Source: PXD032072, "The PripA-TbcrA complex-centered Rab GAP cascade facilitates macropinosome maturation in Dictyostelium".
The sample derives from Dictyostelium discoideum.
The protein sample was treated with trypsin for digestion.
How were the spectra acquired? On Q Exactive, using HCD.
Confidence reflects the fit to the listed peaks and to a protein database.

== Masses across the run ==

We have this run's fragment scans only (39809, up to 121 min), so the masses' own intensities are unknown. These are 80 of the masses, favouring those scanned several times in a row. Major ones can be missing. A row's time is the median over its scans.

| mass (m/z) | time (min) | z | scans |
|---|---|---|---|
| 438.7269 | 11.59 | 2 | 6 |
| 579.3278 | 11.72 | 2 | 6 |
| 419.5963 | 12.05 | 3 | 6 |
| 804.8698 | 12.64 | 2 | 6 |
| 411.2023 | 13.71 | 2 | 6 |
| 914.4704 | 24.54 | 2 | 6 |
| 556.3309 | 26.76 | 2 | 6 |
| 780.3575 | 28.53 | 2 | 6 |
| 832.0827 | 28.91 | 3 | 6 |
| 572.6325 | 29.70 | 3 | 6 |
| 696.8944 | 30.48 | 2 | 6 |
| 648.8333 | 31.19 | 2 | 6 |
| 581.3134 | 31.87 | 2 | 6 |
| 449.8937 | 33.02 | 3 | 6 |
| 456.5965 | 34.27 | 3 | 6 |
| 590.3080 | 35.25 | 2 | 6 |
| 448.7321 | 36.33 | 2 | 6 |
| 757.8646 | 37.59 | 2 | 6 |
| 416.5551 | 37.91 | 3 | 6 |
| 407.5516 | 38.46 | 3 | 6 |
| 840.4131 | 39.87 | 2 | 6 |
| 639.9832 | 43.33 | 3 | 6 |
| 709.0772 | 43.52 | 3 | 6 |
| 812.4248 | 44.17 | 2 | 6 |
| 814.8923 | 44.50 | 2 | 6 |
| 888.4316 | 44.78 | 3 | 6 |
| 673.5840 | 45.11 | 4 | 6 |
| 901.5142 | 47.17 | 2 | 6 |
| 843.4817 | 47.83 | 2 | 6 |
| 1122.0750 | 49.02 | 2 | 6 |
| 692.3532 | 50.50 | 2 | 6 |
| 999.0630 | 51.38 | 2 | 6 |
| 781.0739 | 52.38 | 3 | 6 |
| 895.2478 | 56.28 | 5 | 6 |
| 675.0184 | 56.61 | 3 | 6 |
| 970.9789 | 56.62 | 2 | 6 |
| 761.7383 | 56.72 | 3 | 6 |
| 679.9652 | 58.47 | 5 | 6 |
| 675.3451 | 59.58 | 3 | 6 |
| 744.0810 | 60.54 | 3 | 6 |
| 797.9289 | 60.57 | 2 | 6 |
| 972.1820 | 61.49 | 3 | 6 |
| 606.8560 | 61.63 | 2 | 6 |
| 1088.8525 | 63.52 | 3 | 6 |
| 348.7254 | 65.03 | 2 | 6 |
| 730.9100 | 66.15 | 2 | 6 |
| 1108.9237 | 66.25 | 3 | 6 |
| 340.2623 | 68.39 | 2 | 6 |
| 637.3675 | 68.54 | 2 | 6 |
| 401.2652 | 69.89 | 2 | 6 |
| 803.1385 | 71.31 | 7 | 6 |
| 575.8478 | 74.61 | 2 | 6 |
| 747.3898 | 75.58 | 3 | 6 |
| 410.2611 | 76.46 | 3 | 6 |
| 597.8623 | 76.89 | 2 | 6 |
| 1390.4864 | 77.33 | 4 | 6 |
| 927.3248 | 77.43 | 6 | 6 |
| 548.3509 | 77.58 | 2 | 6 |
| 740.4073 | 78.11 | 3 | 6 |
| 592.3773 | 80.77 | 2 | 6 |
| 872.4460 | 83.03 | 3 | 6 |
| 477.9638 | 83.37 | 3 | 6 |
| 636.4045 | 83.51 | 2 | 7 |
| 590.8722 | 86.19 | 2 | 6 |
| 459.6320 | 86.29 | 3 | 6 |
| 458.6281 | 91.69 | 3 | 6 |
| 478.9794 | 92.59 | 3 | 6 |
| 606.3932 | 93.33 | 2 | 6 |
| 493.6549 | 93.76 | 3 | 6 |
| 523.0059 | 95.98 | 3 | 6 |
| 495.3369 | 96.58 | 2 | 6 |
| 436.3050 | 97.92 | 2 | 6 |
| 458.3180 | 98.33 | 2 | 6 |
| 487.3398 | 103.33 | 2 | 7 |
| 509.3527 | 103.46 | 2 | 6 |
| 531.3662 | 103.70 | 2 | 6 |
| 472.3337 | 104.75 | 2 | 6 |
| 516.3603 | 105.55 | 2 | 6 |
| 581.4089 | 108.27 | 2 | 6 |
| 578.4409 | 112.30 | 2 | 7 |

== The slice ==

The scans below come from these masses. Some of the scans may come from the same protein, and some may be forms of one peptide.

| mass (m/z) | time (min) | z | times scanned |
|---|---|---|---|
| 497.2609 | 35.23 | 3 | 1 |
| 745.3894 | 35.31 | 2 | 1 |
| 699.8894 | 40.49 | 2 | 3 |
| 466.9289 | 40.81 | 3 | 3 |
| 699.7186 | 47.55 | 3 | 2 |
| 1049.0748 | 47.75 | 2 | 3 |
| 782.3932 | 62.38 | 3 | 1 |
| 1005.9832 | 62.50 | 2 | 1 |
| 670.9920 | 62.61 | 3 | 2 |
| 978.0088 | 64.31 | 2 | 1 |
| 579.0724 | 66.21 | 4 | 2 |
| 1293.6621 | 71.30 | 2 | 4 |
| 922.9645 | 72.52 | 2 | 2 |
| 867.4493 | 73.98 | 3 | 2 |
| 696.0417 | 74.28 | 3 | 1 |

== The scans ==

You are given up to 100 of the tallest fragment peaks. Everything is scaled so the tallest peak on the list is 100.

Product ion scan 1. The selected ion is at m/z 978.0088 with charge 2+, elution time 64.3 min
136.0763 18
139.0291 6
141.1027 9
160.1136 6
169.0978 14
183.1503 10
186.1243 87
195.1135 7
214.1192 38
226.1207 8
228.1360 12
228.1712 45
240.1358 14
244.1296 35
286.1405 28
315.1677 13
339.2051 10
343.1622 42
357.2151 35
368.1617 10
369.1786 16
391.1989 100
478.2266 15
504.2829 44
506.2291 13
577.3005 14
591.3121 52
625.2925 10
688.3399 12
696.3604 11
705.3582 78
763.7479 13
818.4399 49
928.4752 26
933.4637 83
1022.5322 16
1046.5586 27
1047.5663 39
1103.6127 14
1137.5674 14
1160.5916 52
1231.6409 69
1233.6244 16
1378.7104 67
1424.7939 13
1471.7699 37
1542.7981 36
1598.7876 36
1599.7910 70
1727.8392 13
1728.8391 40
Fragment annotation: Imm-Y (136.0763) | y2-H2O (226.1207) | internal NI (228.1360) | b2 (228.1712) | y2 (244.1296) | internal KEG (315.1677) | b3-H2O (339.2051) | internal NID (343.1622) | b3 (357.2151) | internal GYF (368.1617) | y3 (391.1989) | y4 (504.2829) | b5 (577.3005) | y5 (591.3121) | y6-NH3 (688.3399) | y6 (705.3582) | y7 (818.4399) | y16^2 (928.4752) | y8 (933.4637) | b9 (1022.5322) | y9 (1046.5586) | b10 (1137.5674) | y10 (1160.5916) | y11 (1231.6409) | b11-NH3 (1233.6244) | y12 (1378.7104) | y14 (1598.7876) | y15 (1727.8392)
Matches:
- VKEGYFANIDINSLFD[-18.0106]K (confidence 90%)
Protein: PH domain-containing protein DDB_G0275795 (DDB_G0275795, Q1ZXL0)

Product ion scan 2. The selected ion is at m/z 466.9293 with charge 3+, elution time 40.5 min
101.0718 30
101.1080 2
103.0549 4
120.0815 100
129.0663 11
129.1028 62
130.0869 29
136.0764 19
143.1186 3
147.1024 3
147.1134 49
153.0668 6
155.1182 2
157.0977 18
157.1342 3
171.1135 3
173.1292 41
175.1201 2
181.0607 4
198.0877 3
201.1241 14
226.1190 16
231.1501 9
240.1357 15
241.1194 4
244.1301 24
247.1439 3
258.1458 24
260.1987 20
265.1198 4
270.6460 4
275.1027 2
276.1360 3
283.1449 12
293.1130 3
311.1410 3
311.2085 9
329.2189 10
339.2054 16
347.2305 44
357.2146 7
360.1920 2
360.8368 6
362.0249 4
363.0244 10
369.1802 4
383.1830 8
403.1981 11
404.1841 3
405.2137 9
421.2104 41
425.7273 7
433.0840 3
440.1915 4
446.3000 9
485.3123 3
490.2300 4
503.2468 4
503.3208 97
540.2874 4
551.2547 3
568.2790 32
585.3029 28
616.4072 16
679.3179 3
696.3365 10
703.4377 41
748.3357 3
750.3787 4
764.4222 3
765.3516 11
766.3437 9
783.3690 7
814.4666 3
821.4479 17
Fragment annotation: Imm-Q (101.0718) | a1 (101.1080) | Imm-F (120.0815) | y1-H2O (129.1028) | y1-NH3 (130.0869) | Imm-Y (136.0764) | internal LG-CO (143.1186) | y1 (147.1134) | internal GV (157.0977) | internal LG (171.1135) | internal SL-CO (173.1292) | internal SL (201.1241) | internal GVS-H2O (226.1190) | b2-H2O (240.1357) | b2-NH3 (241.1194) | internal GVS (244.1301) | b2 (258.1458) | y2 (260.1987) | internal EY-CO (265.1198) | internal EY-H2O (275.1027) | internal FQ (276.1360) | internal YF-CO (283.1449) | internal EY (293.1130) | internal YF (311.1410) | y3-H2O (329.2189) | y3 (347.2305) | internal SLGV (357.2146) | b6-H2O^2 (383.1830) | b3-H2O (403.1981) | b3-NH3 (404.1841) | b3 (421.2104) | y4 (446.3000) | y5-H2O (485.3123) | y5 (503.3208) | a4 (540.2874) | b4-NH3 (551.2547) | b4 (568.2790) | y6 (616.4072) | b5-NH3 (679.3179) | b5 (696.3365) | y7 (703.4377) | b6-NH3 (766.3437) | b6 (783.3690) | y8-NH3 (814.4666)
Matches:
- KEYFQSLGVSIK (confidence 99%)
Protein: PH domain-containing protein DDB_G0275795 (DDB_G0275795, Q1ZXL0)

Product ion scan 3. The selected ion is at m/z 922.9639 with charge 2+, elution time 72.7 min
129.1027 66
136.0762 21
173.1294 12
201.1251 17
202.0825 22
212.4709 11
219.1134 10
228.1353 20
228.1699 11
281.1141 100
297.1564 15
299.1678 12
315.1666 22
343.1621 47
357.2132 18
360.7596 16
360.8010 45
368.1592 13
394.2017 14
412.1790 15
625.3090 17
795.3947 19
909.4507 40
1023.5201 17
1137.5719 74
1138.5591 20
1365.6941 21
Compared with scan 1, this peptide measures about 110.09 Da lighter. Shared peaks include scan 1's b2, b3 and b10. Shifted by that mass: that scan's y3 to 281.1141 (y2 here), y4 to 394.2017 (y3 here).
Fragment annotation: Imm-Y (136.0762) | internal SL-CO (173.1294) | internal SL (201.1251) | internal NS (202.0825) | internal FA (219.1134) | internal NI (228.1353) | b2 (228.1699) | y2 (281.1141) | internal KEG-H2O (297.1564) | internal KEG (315.1666) | internal NID (343.1621) | b3 (357.2132) | internal GYF (368.1592) | y3 (394.2017) | b7 (795.3947) | b8 (909.4507) | b10 (1137.5719)
Matches:
- VKEGYFANIDINSLFD (confidence 90%)
Protein: PH domain-containing protein DDB_G0275795 (DDB_G0275795, Q1ZXL0)

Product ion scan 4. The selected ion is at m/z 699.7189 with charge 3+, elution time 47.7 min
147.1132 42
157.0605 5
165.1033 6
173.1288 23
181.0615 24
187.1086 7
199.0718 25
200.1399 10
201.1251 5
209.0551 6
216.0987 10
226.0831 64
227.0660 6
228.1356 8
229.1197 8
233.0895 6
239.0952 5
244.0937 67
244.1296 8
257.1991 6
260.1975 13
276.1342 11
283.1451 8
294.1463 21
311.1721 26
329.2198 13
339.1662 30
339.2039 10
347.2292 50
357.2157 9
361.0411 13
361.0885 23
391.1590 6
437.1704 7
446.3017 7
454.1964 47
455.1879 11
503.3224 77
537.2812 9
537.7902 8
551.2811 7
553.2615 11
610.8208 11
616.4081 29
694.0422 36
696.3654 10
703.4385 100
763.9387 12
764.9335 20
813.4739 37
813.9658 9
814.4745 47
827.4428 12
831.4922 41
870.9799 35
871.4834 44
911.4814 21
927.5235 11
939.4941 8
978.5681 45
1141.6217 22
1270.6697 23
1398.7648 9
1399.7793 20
Against scan 2, this peptide measures about 698.37 Da heavier. Shared peaks include that scan's y1, y2, y3, y4, y5, y6 and y7.
Fragment annotation: y1 (147.1132) | internal SL-CO (173.1288) | internal VS (187.1086) | internal NL-CO (200.1399) | internal SL (201.1251) | a2 (216.0987) | b2-H2O (226.0831) | b2-NH3 (227.0660) | internal NL (228.1356) | internal LD (229.1197) | b2 (244.0937) | internal GVS (244.1296) | internal KK (257.1991) | y2 (260.1975) | internal FQ (276.1342) | y3-H2O (329.2198) | b3-H2O (339.1662) | y3 (347.2292) | internal SLGV (357.2157) | y4 (446.3017) | b4-H2O (454.1964) | y5 (503.3224) | b9-H2O^2 (551.2811) | b5-H2O (553.2615) | y6 (616.4081) | p-NH3^3 (694.0422) | y7 (703.4385) | y13^2 (763.9387) | y14^2 (813.4739) | y8-NH3 (814.4745) | y8 (831.4922) | y15^2 (870.9799) | y15^2 iso1 (871.4834) | y16^2 (927.5235) | b8-NH3 (939.4941) | y9 (978.5681) | y10 (1141.6217) | y11 (1270.6697) | y12 (1398.7648)
Matches:
- ENLDVKKEYFQSLGVSIK (confidence 99%)
Protein: PH domain-containing protein DDB_G0275795 (DDB_G0275795, Q1ZXL0)

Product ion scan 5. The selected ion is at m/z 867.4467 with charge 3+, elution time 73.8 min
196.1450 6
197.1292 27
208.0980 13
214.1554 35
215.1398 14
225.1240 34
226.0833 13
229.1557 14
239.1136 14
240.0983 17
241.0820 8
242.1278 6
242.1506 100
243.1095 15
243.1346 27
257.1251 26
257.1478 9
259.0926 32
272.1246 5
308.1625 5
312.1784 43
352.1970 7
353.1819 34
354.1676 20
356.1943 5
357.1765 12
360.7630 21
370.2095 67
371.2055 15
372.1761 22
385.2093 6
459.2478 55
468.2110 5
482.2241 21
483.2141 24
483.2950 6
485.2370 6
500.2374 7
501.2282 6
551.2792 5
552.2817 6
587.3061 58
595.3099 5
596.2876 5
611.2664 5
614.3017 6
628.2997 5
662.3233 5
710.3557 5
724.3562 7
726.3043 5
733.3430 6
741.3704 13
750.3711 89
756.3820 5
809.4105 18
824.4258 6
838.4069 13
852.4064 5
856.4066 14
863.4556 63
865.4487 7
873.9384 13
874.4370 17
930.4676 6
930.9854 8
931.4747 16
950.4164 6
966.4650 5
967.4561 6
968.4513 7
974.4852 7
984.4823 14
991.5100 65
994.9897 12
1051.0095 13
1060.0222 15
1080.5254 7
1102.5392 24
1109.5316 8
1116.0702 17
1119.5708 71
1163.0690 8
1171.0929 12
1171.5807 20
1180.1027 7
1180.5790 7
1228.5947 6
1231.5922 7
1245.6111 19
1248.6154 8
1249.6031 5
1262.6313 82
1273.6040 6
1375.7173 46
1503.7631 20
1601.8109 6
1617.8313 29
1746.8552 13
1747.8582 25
Fragment annotation: a2 (214.1554) | internal IE-CO (215.1398) | b2-NH3 (225.1240) | internal LE[+14.0157]-CO (229.1557) | internal EE-H2O (241.0820) | b2 (242.1506) | internal NQ (243.1095) | internal IE (243.1346) | internal QQ (257.1251) | internal LE[+14.0157] (257.1478) | internal EE (259.0926) | internal E[+14.0157]Q (272.1246) | y2 (312.1784) | b3-H2O (352.1970) | b3-NH3 (353.1819) | internal IEE-H2O (354.1676) | internal NQL (356.1943) | internal LEN (357.1765) | b3 (370.2095) | internal IEE (372.1761) | internal QLE[+14.0157] (385.2093) | y3 (459.2478) | b4 (483.2950) | internal LENQ (485.2370) | internal QIEE (500.2374) | internal LYQF (552.2817) | y4 (587.3061) | b5-NH3 (595.3099) | b6-NH3 (724.3562) | y5-NH3 (733.3430) | b6 (741.3704) | y5 (750.3711) | y12^2 (809.4105) | y6 (863.4556) | y13^2 (873.9384) | y13^2 iso1 (874.4370) | y14^2 (930.4676) | y7-NH3 (974.4852) | y7 (991.5100) | y15^2 (994.9897) | y16-NH3^2 (1051.0095) | b9-NH3 (1080.5254) | y8-NH3 (1102.5392) | y17^2 (1116.0702) | y8 (1119.5708) | y18-H2O^2 (1171.0929) | y18-NH3^2 (1171.5807) | y18^2 (1180.1027) | y9-NH3 (1245.6111) | y9 (1262.6313) | y10 (1375.7173) | y11 (1503.7631) | y12 (1617.8313) | y13 (1746.8552) | y13 iso1 (1747.8582)
Matches:
- IQQIEELENQLE[+14.0157]QQLYQFHR (confidence 90%)
Protein: PH domain-containing protein DDB_G0275795 (DDB_G0275795, Q1ZXL0)

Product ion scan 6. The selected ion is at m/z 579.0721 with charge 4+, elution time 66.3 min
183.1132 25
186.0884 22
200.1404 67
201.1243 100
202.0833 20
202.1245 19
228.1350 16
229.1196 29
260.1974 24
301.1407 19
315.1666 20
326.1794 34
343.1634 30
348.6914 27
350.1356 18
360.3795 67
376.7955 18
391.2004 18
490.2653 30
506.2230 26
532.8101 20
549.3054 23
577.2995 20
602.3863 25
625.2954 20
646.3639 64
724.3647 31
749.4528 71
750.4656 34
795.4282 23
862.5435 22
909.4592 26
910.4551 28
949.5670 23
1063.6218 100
Against scan 3, the neutral mass is about 468.35 Da heavier. Shared peaks include scan 3's b8. Shifted by that mass: scan 3's y2 to 749.4528 (y6 here), y3 to 862.5435 (y7 here).
Fragment annotation: y2 (260.1974) | internal KEG (315.1666) | internal NID (343.1634) | internal EGY (350.1356) | internal FDK (391.2004) | internal FDKV (490.2653) | a5 (549.3054) | b5 (577.2995) | y5 (602.3863) | y11^2 (646.3639) | b6 (724.3647) | y6 (749.4528) | y7 (862.5435) | b8 (909.4592) | b8 iso1 (910.4551) | y8 (949.5670) | y9 (1063.6218)
Matches:
- VKEGYFANIDINSLFDKVIK (confidence 99%)
Protein: PH domain-containing protein DDB_G0275795 (DDB_G0275795, Q1ZXL0)

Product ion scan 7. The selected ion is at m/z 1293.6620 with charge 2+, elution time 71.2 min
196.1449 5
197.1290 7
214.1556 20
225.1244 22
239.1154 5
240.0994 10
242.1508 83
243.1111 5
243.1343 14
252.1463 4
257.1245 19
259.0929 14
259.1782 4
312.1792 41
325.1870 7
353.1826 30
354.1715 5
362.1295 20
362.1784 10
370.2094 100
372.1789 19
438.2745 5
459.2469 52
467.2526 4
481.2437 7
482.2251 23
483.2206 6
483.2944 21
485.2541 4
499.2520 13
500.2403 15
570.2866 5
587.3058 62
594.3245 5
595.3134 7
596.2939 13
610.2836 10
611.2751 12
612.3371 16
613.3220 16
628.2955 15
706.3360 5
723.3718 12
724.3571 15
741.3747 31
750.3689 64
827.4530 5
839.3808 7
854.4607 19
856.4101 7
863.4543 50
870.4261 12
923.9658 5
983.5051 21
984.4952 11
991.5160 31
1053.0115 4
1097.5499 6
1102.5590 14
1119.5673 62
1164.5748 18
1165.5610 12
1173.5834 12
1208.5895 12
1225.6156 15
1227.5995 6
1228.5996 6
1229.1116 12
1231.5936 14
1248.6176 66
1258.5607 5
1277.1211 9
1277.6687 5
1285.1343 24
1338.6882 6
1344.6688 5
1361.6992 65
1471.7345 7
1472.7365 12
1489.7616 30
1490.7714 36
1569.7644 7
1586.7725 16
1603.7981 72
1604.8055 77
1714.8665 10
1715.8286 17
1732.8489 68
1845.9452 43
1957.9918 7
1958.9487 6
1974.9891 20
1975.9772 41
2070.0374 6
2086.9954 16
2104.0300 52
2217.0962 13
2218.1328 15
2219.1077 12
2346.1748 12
Compared with scan 5, this peptide measures about 14.01 Da lighter. Shared peaks include scan 5's b6, y2, y3, y4, y5, y6, y7 and y8. Shifted by that mass: that scan's y9 to 1248.6176, y10 to 1361.6992, y11 to 1489.7616, y12 to 1603.7981, y13 to 1732.8489.
Fragment annotation: a2 (214.1556) | b2-NH3 (225.1244) | b2 (242.1508) | internal NQ (243.1111) | internal IE (243.1343) | internal QQ (257.1245) | internal EE (259.0929) | y2 (312.1792) | b3-NH3 (353.1826) | b3 (370.2094) | internal IEE (372.1789) | y3 (459.2469) | b4 (483.2944) | internal QQIE (499.2520) | internal QIEE (500.2403) | y4-NH3 (570.2866) | y4 (587.3058) | b5-H2O (594.3245) | b5-NH3 (595.3134) | b5 (612.3371) | b6-H2O (723.3718) | b6-NH3 (724.3571) | b6 (741.3747) | y5 (750.3689) | b7 (854.4607) | y6 (863.4543) | b8 (983.5051) | y7 (991.5160) | b9 (1097.5499) | y8-NH3 (1102.5590) | y8 (1119.5673) | y18-NH3^2 (1164.5748) | b10-NH3 (1208.5895) | b10 (1225.6156) | y19-NH3^2 (1228.5996) | y19-NH3^2 iso1 (1229.1116) | y9-NH3 (1231.5936) | y9 (1248.6176) | p-NH3^2 (1285.1343) | b11 (1338.6882) | y10-NH3 (1344.6688) | y10 (1361.6992) | y11-H2O (1471.7345) | y11-NH3 (1472.7365) | y11 (1489.7616) | y11 iso1 (1490.7714) | y12-NH3 (1586.7725) | y12 (1603.7981) | y12 iso1 (1604.8055) | y13-NH3 (1715.8286) | y13 (1732.8489) | y14 (1845.9452) | y15 (1974.9891) | y15 iso1 (1975.9772) | y16-NH3 (2086.9954) | y16 (2104.0300) | y17 (2217.0962)
Matches:
- IQQIEELENQLEQQLYQFHR (confidence 99%)
Protein: PH domain-containing protein DDB_G0275795 (DDB_G0275795, Q1ZXL0)

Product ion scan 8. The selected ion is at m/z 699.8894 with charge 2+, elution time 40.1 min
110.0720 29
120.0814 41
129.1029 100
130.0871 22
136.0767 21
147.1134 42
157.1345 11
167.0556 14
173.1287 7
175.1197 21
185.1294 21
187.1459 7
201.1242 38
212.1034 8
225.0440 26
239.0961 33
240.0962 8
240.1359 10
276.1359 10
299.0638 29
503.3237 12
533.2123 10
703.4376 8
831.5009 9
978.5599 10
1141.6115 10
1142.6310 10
The same neutral mass as scan 2, in a different charge state and at about the same time. Recurring here: scan 2's y1, y5 and y7.
Fragment annotation: Imm-F (120.0814) | y1-H2O (129.1029) | y1-NH3 (130.0871) | Imm-Y (136.0767) | y1 (147.1134) | b2-H2O (240.1359) | y5 (503.3237) | y7 (703.4376) | y8 (831.5009) | y9 (978.5599) | y10 (1141.6115)
Matches:
- KEYFQSLGVSIK (confidence 99%)
Protein: PH domain-containing protein DDB_G0275795 (DDB_G0275795, Q1ZXL0)

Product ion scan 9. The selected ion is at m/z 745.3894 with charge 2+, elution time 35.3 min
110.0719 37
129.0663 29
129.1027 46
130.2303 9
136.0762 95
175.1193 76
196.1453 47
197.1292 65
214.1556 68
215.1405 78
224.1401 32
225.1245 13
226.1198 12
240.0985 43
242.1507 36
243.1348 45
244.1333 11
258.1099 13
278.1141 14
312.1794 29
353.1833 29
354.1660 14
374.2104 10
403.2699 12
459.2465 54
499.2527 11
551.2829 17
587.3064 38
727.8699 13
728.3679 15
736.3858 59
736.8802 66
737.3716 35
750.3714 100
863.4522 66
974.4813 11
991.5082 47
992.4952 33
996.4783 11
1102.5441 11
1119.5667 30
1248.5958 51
Compared with scan 7, this peptide measures about 1096.55 Da lighter. Recurring here: scan 7's y2, y3, y4, y5, y6, y7 and y8. Moved by the same mass: scan 7's b11 to 242.1507 (b2 here).
Fragment annotation: Imm-H (110.0719) | Imm-Y (136.0762) | y1 (175.1193) | a2 (214.1556) | internal LE-CO (215.1405) | b2-H2O (224.1401) | b2-NH3 (225.1245) | internal EQ-H2O (240.0985) | b2 (242.1507) | internal LE (243.1348) | internal EQ (258.1099) | y2 (312.1794) | b3-H2O (353.1833) | b3-NH3 (354.1660) | y3 (459.2465) | b4 (499.2527) | y4 (587.3064) | p-H2O^2 (736.3858) | y5 (750.3714) | y6 (863.4522) | y7-NH3 (974.4813) | y7 (991.5082) | y8-NH3 (1102.5441) | y8 (1119.5667)
Matches:
- QLEQQLYQFHR (confidence 99%)
Protein: PH domain-containing protein DDB_G0275795 (DDB_G0275795, Q1ZXL0)

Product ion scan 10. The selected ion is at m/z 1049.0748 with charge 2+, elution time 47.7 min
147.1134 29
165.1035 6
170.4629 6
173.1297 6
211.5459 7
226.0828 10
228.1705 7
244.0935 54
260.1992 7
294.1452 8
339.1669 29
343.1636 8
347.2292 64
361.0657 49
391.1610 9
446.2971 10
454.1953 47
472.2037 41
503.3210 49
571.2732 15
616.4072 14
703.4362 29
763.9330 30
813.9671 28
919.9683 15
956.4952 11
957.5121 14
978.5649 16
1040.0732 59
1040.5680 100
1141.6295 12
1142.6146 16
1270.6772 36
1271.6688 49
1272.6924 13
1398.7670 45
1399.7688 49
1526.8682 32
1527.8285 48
The same neutral mass as scan 4, at another charge and at about the same time. Recurring here: scan 4's y5, y6, y7, y9, y10, y11, y12 and y13^2.
Fragment annotation: y1 (147.1134) | b2-H2O (226.0828) | internal VK (228.1705) | b2 (244.0935) | y2 (260.1992) | b3-H2O (339.1669) | internal NLD (343.1636) | y3 (347.2292) | y4 (446.2971) | b4-H2O (454.1953) | b4 (472.2037) | y5 (503.3210) | b5 (571.2732) | y6 (616.4072) | y7 (703.4362) | y13^2 (763.9330) | b8 (956.4952) | y9 (978.5649) | p-H2O^2 (1040.0732) | p-NH3^2 (1040.5680) | y10 (1141.6295) | y11 (1270.6772) | y12 (1398.7670) | y12 iso1 (1399.7688) | y13 (1526.8682)
Matches:
- ENLDVKKEYFQSLGVSIK (confidence 99%)
Protein: PH domain-containing protein DDB_G0275795 (DDB_G0275795, Q1ZXL0)

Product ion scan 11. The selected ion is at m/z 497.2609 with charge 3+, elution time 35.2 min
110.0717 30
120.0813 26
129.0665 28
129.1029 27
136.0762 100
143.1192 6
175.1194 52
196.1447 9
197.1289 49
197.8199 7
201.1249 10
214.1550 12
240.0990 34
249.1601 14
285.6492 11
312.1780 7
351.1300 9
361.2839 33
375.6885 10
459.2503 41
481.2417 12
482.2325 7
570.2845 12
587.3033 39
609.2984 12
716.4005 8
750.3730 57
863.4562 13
The same neutral mass as scan 9, at another charge and at about the same time. Shared peaks include that scan's y1, y2, y3, y4, y5 and y6.
Fragment annotation: Imm-H (110.0717) | Imm-F (120.0813) | Imm-Y (136.0762) | y1 (175.1194) | a2 (214.1550) | y2 (312.1780) | y5^2 (375.6885) | y3 (459.2503) | b4-H2O (481.2417) | b4-NH3 (482.2325) | y4-NH3 (570.2845) | y4 (587.3033) | b5-H2O (609.2984) | y5 (750.3730) | y6 (863.4562)
Matches:
- QLEQQLYQFHR (confidence 99%)
Protein: PH domain-containing protein DDB_G0275795 (DDB_G0275795, Q1ZXL0)

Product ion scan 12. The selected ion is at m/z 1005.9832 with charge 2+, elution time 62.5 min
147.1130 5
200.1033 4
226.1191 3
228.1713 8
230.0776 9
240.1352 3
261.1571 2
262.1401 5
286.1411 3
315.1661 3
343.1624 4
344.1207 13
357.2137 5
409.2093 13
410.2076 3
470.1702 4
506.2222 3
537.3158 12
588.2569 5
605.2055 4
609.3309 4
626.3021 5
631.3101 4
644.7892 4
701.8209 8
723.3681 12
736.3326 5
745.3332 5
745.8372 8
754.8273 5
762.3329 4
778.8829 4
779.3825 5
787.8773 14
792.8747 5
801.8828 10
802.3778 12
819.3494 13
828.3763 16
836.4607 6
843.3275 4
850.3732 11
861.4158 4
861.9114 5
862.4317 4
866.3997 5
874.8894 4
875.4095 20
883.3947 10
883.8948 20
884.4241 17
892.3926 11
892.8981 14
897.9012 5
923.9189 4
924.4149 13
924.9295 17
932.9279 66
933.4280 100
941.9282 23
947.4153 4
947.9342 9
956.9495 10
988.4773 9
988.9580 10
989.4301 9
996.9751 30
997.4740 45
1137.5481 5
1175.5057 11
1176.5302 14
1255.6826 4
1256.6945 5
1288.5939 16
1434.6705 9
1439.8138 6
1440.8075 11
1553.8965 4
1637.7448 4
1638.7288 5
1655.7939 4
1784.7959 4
Relative to scan 1, the neutral mass is about 55.95 Da heavier. Recurring here: that scan's b2 and b3. Moved by the same mass: that scan's y8 to 989.4301, y12 to 1434.6705.
Fragment annotation: y1 (147.1130) | b2 (228.1713) | y2 (262.1401) | internal KEG (315.1661) | b3 (357.2137) | y3 (409.2093) | b10^2 (588.2569) | y5 (609.3309) | b12^2 (701.8209) | y6 (723.3681) | b13-H2O^2 (736.3326) | b13^2 (745.3332) | b13^2 iso1 (745.8372) | b14-H2O^2 (792.8747) | b14^2 (801.8828) | b14^2 iso1 (802.3778) | y7 (836.4607) | b15-H2O^2 (866.3997) | b15^2 (875.4095) | y15-H2O^2 (883.3947) | y15-NH3^2 (883.8948) | y15^2 (892.3926) | y15^2 iso1 (892.8981) | b16-H2O^2 (923.9189) | b16-NH3^2 (924.4149) | b16^2 (932.9279) | b16^2 iso1 (933.4280) | y16-NH3^2 (947.9342) | y8 (989.4301) | p-H2O^2 (996.9751) | p-NH3^2 (997.4740) | b10 (1175.5057) | b11 (1288.5939) | y12 (1434.6705)
Matches:
- VKEGYFANIDINSLFDK, carrying a calcium ion in place of two protons (+37.947 Da) at an undetermined site (confidence 90%)
Protein: PH domain-containing protein DDB_G0275795 (DDB_G0275795, Q1ZXL0)

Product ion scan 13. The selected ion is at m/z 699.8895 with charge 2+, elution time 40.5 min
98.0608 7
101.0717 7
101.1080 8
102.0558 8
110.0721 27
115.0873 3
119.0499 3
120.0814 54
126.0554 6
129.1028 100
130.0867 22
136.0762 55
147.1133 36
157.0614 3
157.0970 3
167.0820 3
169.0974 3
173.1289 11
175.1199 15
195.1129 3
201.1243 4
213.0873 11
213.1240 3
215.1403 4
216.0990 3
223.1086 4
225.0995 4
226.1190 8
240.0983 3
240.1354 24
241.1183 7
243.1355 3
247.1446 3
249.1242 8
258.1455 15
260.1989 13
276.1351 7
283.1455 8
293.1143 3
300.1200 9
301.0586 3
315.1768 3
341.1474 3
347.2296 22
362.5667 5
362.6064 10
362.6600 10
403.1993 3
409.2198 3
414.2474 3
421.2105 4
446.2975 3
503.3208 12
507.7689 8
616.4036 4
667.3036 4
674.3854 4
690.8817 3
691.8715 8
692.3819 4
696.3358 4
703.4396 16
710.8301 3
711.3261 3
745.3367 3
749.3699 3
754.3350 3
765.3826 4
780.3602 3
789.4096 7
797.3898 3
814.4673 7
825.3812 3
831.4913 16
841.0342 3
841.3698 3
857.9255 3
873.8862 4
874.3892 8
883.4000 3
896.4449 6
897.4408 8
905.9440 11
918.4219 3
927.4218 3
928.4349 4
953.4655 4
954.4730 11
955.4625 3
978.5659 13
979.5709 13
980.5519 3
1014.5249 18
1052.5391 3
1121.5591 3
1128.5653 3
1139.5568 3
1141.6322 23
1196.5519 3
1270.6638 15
Same precursor as scan 8 and at about the same time. Shared peaks include that scan's y1, y5, y7, y8, y9 and y10.
Fragment annotation: Imm-Q (101.0717) | a1 (101.1080) | Imm-E (102.0558) | Imm-F (120.0814) | y1-H2O (129.1028) | y1-NH3 (130.0867) | Imm-Y (136.0762) | y1 (147.1133) | internal GV (157.0970) | internal SL-CO (173.1289) | internal SL (201.1243) | internal QS (216.0990) | b2-H2O (240.1354) | b2-NH3 (241.1183) | b2 (258.1455) | y2 (260.1989) | internal FQ (276.1351) | internal EY (293.1143) | y3 (347.2296) | b3-H2O (403.1993) | b3 (421.2105) | y4 (446.2975) | y5 (503.3208) | y6 (616.4036) | p-H2O^2 (690.8817) | b5 (696.3358) | y7 (703.4396) | y8-NH3 (814.4673) | y8 (831.4913) | b7 (896.4449) | b8 (953.4655) | y9 (978.5659) | y9 iso1 (979.5709) | b9 (1052.5391) | b10-H2O (1121.5591) | b10 (1139.5568) | y10 (1141.6322) | y11 (1270.6638)
Matches:
- KEYFQSLGVSIK (confidence 99%)
Protein: PH domain-containing protein DDB_G0275795 (DDB_G0275795, Q1ZXL0)

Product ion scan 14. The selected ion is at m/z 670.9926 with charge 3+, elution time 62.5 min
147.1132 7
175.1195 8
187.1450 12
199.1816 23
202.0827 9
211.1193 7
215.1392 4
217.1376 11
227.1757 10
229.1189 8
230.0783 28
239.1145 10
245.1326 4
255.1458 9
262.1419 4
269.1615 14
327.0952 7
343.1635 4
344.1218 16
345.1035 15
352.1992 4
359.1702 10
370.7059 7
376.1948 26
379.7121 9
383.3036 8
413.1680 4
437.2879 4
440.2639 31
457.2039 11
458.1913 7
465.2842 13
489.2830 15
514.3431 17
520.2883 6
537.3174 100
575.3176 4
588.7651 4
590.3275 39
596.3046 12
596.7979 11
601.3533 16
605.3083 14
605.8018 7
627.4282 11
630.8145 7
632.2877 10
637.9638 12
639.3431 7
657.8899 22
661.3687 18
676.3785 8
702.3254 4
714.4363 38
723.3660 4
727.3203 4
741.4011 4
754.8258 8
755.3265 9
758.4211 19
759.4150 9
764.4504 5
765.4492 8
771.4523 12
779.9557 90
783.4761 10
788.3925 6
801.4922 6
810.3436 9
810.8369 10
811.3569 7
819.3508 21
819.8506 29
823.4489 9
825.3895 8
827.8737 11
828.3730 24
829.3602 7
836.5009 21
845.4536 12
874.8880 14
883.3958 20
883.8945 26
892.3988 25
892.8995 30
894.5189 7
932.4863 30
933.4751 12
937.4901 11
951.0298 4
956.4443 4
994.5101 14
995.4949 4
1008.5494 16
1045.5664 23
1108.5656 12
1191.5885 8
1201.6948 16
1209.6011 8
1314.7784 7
Fragment annotation: y1 (147.1132) | y2 (262.1419) | y16^3 (637.9638) | y6 (723.3660) | y14-NH3^2 (819.3508) | y14-NH3^2 iso1 (819.8506) | y14^2 (827.8737) | y15-H2O^2 (883.3958) | y15-NH3^2 (883.8945) | y15^2 (892.3988) | y15^2 iso1 (892.8995) | y16^2 (956.4443)
Matches:
- VKEGYFANIDINSLFDK and a calcium ion in place of two protons (+37.947 Da), position not fixed by the fragments (confidence 25%)
- another sequence or form (confidence 75%)
Protein: PH domain-containing protein DDB_G0275795 (DDB_G0275795, Q1ZXL0), if the peptide is right

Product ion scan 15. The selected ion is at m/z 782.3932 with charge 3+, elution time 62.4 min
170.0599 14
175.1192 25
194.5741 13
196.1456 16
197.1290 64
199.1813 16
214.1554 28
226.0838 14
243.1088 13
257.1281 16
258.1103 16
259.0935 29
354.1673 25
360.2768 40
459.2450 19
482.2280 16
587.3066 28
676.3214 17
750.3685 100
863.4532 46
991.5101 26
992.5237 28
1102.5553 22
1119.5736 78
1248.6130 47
Compared with scan 7, the neutral mass is about 241.15 Da lighter. Shared peaks include scan 7's y3, y4, y5, y6, y7, y8 and y9.
Fragment annotation: y1 (175.1192) | a2 (214.1554) | internal NQ (243.1088) | internal EQ (258.1103) | internal EE (259.0935) | b3-NH3 (354.1673) | y3 (459.2450) | b4-H2O (482.2280) | y4 (587.3066) | y5 (750.3685) | y6 (863.4532) | y7 (991.5101) | y8 (1119.5736) | y9 (1248.6130)
Matches:
- QIEELENQLEQQLYQFHR (confidence 90%)
Protein: PH domain-containing protein DDB_G0275795 (DDB_G0275795, Q1ZXL0)

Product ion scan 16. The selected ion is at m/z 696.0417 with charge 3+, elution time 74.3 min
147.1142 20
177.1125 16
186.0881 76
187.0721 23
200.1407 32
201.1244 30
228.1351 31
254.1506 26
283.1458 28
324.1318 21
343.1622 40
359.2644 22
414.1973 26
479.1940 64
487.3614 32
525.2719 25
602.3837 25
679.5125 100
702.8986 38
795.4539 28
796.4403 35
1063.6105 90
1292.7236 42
Fragment annotation: y1 (147.1142) | b2 (187.0721) | internal NID (343.1622) | y3 (359.2644) | internal ANID (414.1973) | b4-H2O (479.1940) | y4 (487.3614) | y5 (602.3837) | y12^2 (702.8986) | y14^2 (795.4539) | y9 (1063.6105)
Matches:
- EGYFANIDINSLFDKVIK (confidence 90%)
Protein: PH domain-containing protein DDB_G0275795 (DDB_G0275795, Q1ZXL0)

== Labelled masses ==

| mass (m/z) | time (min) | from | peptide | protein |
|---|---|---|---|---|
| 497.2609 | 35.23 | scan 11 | QLEQQLYQFHR | DDB_G0275795 |
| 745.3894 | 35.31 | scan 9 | QLEQQLYQFHR | DDB_G0275795 |
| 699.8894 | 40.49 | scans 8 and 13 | KEYFQSLGVSIK | DDB_G0275795 |
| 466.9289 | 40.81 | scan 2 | KEYFQSLGVSIK | DDB_G0275795 |
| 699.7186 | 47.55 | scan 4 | ENLDVKKEYFQSLGVSIK | DDB_G0275795 |
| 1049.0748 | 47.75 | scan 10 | ENLDVKKEYFQSLGVSIK | DDB_G0275795 |
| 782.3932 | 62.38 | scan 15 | QIEELENQLEQQLYQFHR | DDB_G0275795 |
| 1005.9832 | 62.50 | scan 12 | VKEGYFANIDINSLFDK with a calcium ion in place of two protons (+37.947 Da); the site is not settled | DDB_G0275795 |
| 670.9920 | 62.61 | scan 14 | VKEGYFANIDINSLFDK with a calcium ion in place of two protons (+37.947 Da) (unlocalised) (only a guess) | DDB_G0275795, if the peptide is right |
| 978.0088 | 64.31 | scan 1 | VKEGYFANIDINSLFD[-18.0106]K | DDB_G0275795 |
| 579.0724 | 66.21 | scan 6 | VKEGYFANIDINSLFDKVIK | DDB_G0275795 |
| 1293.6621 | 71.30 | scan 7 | IQQIEELENQLEQQLYQFHR | DDB_G0275795 |
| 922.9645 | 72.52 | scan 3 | VKEGYFANIDINSLFD | DDB_G0275795 |
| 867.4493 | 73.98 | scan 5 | IQQIEELENQLE[+14.0157]QQLYQFHR | DDB_G0275795 |
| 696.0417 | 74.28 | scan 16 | EGYFANIDINSLFDKVIK | DDB_G0275795 |

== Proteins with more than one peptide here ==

- Scans 1, 2, 3, 4, 5, 6, 7, 8, 9, 10, 11, 12, 13, 15 and 16: 9 peptides of PH domain-containing protein DDB_G0275795 (DDB_G0275795, Q1ZXL0). These scans cover residues 710-729, 749-766 and 770-789 of its 808 residues. Scan 14 may belong here too.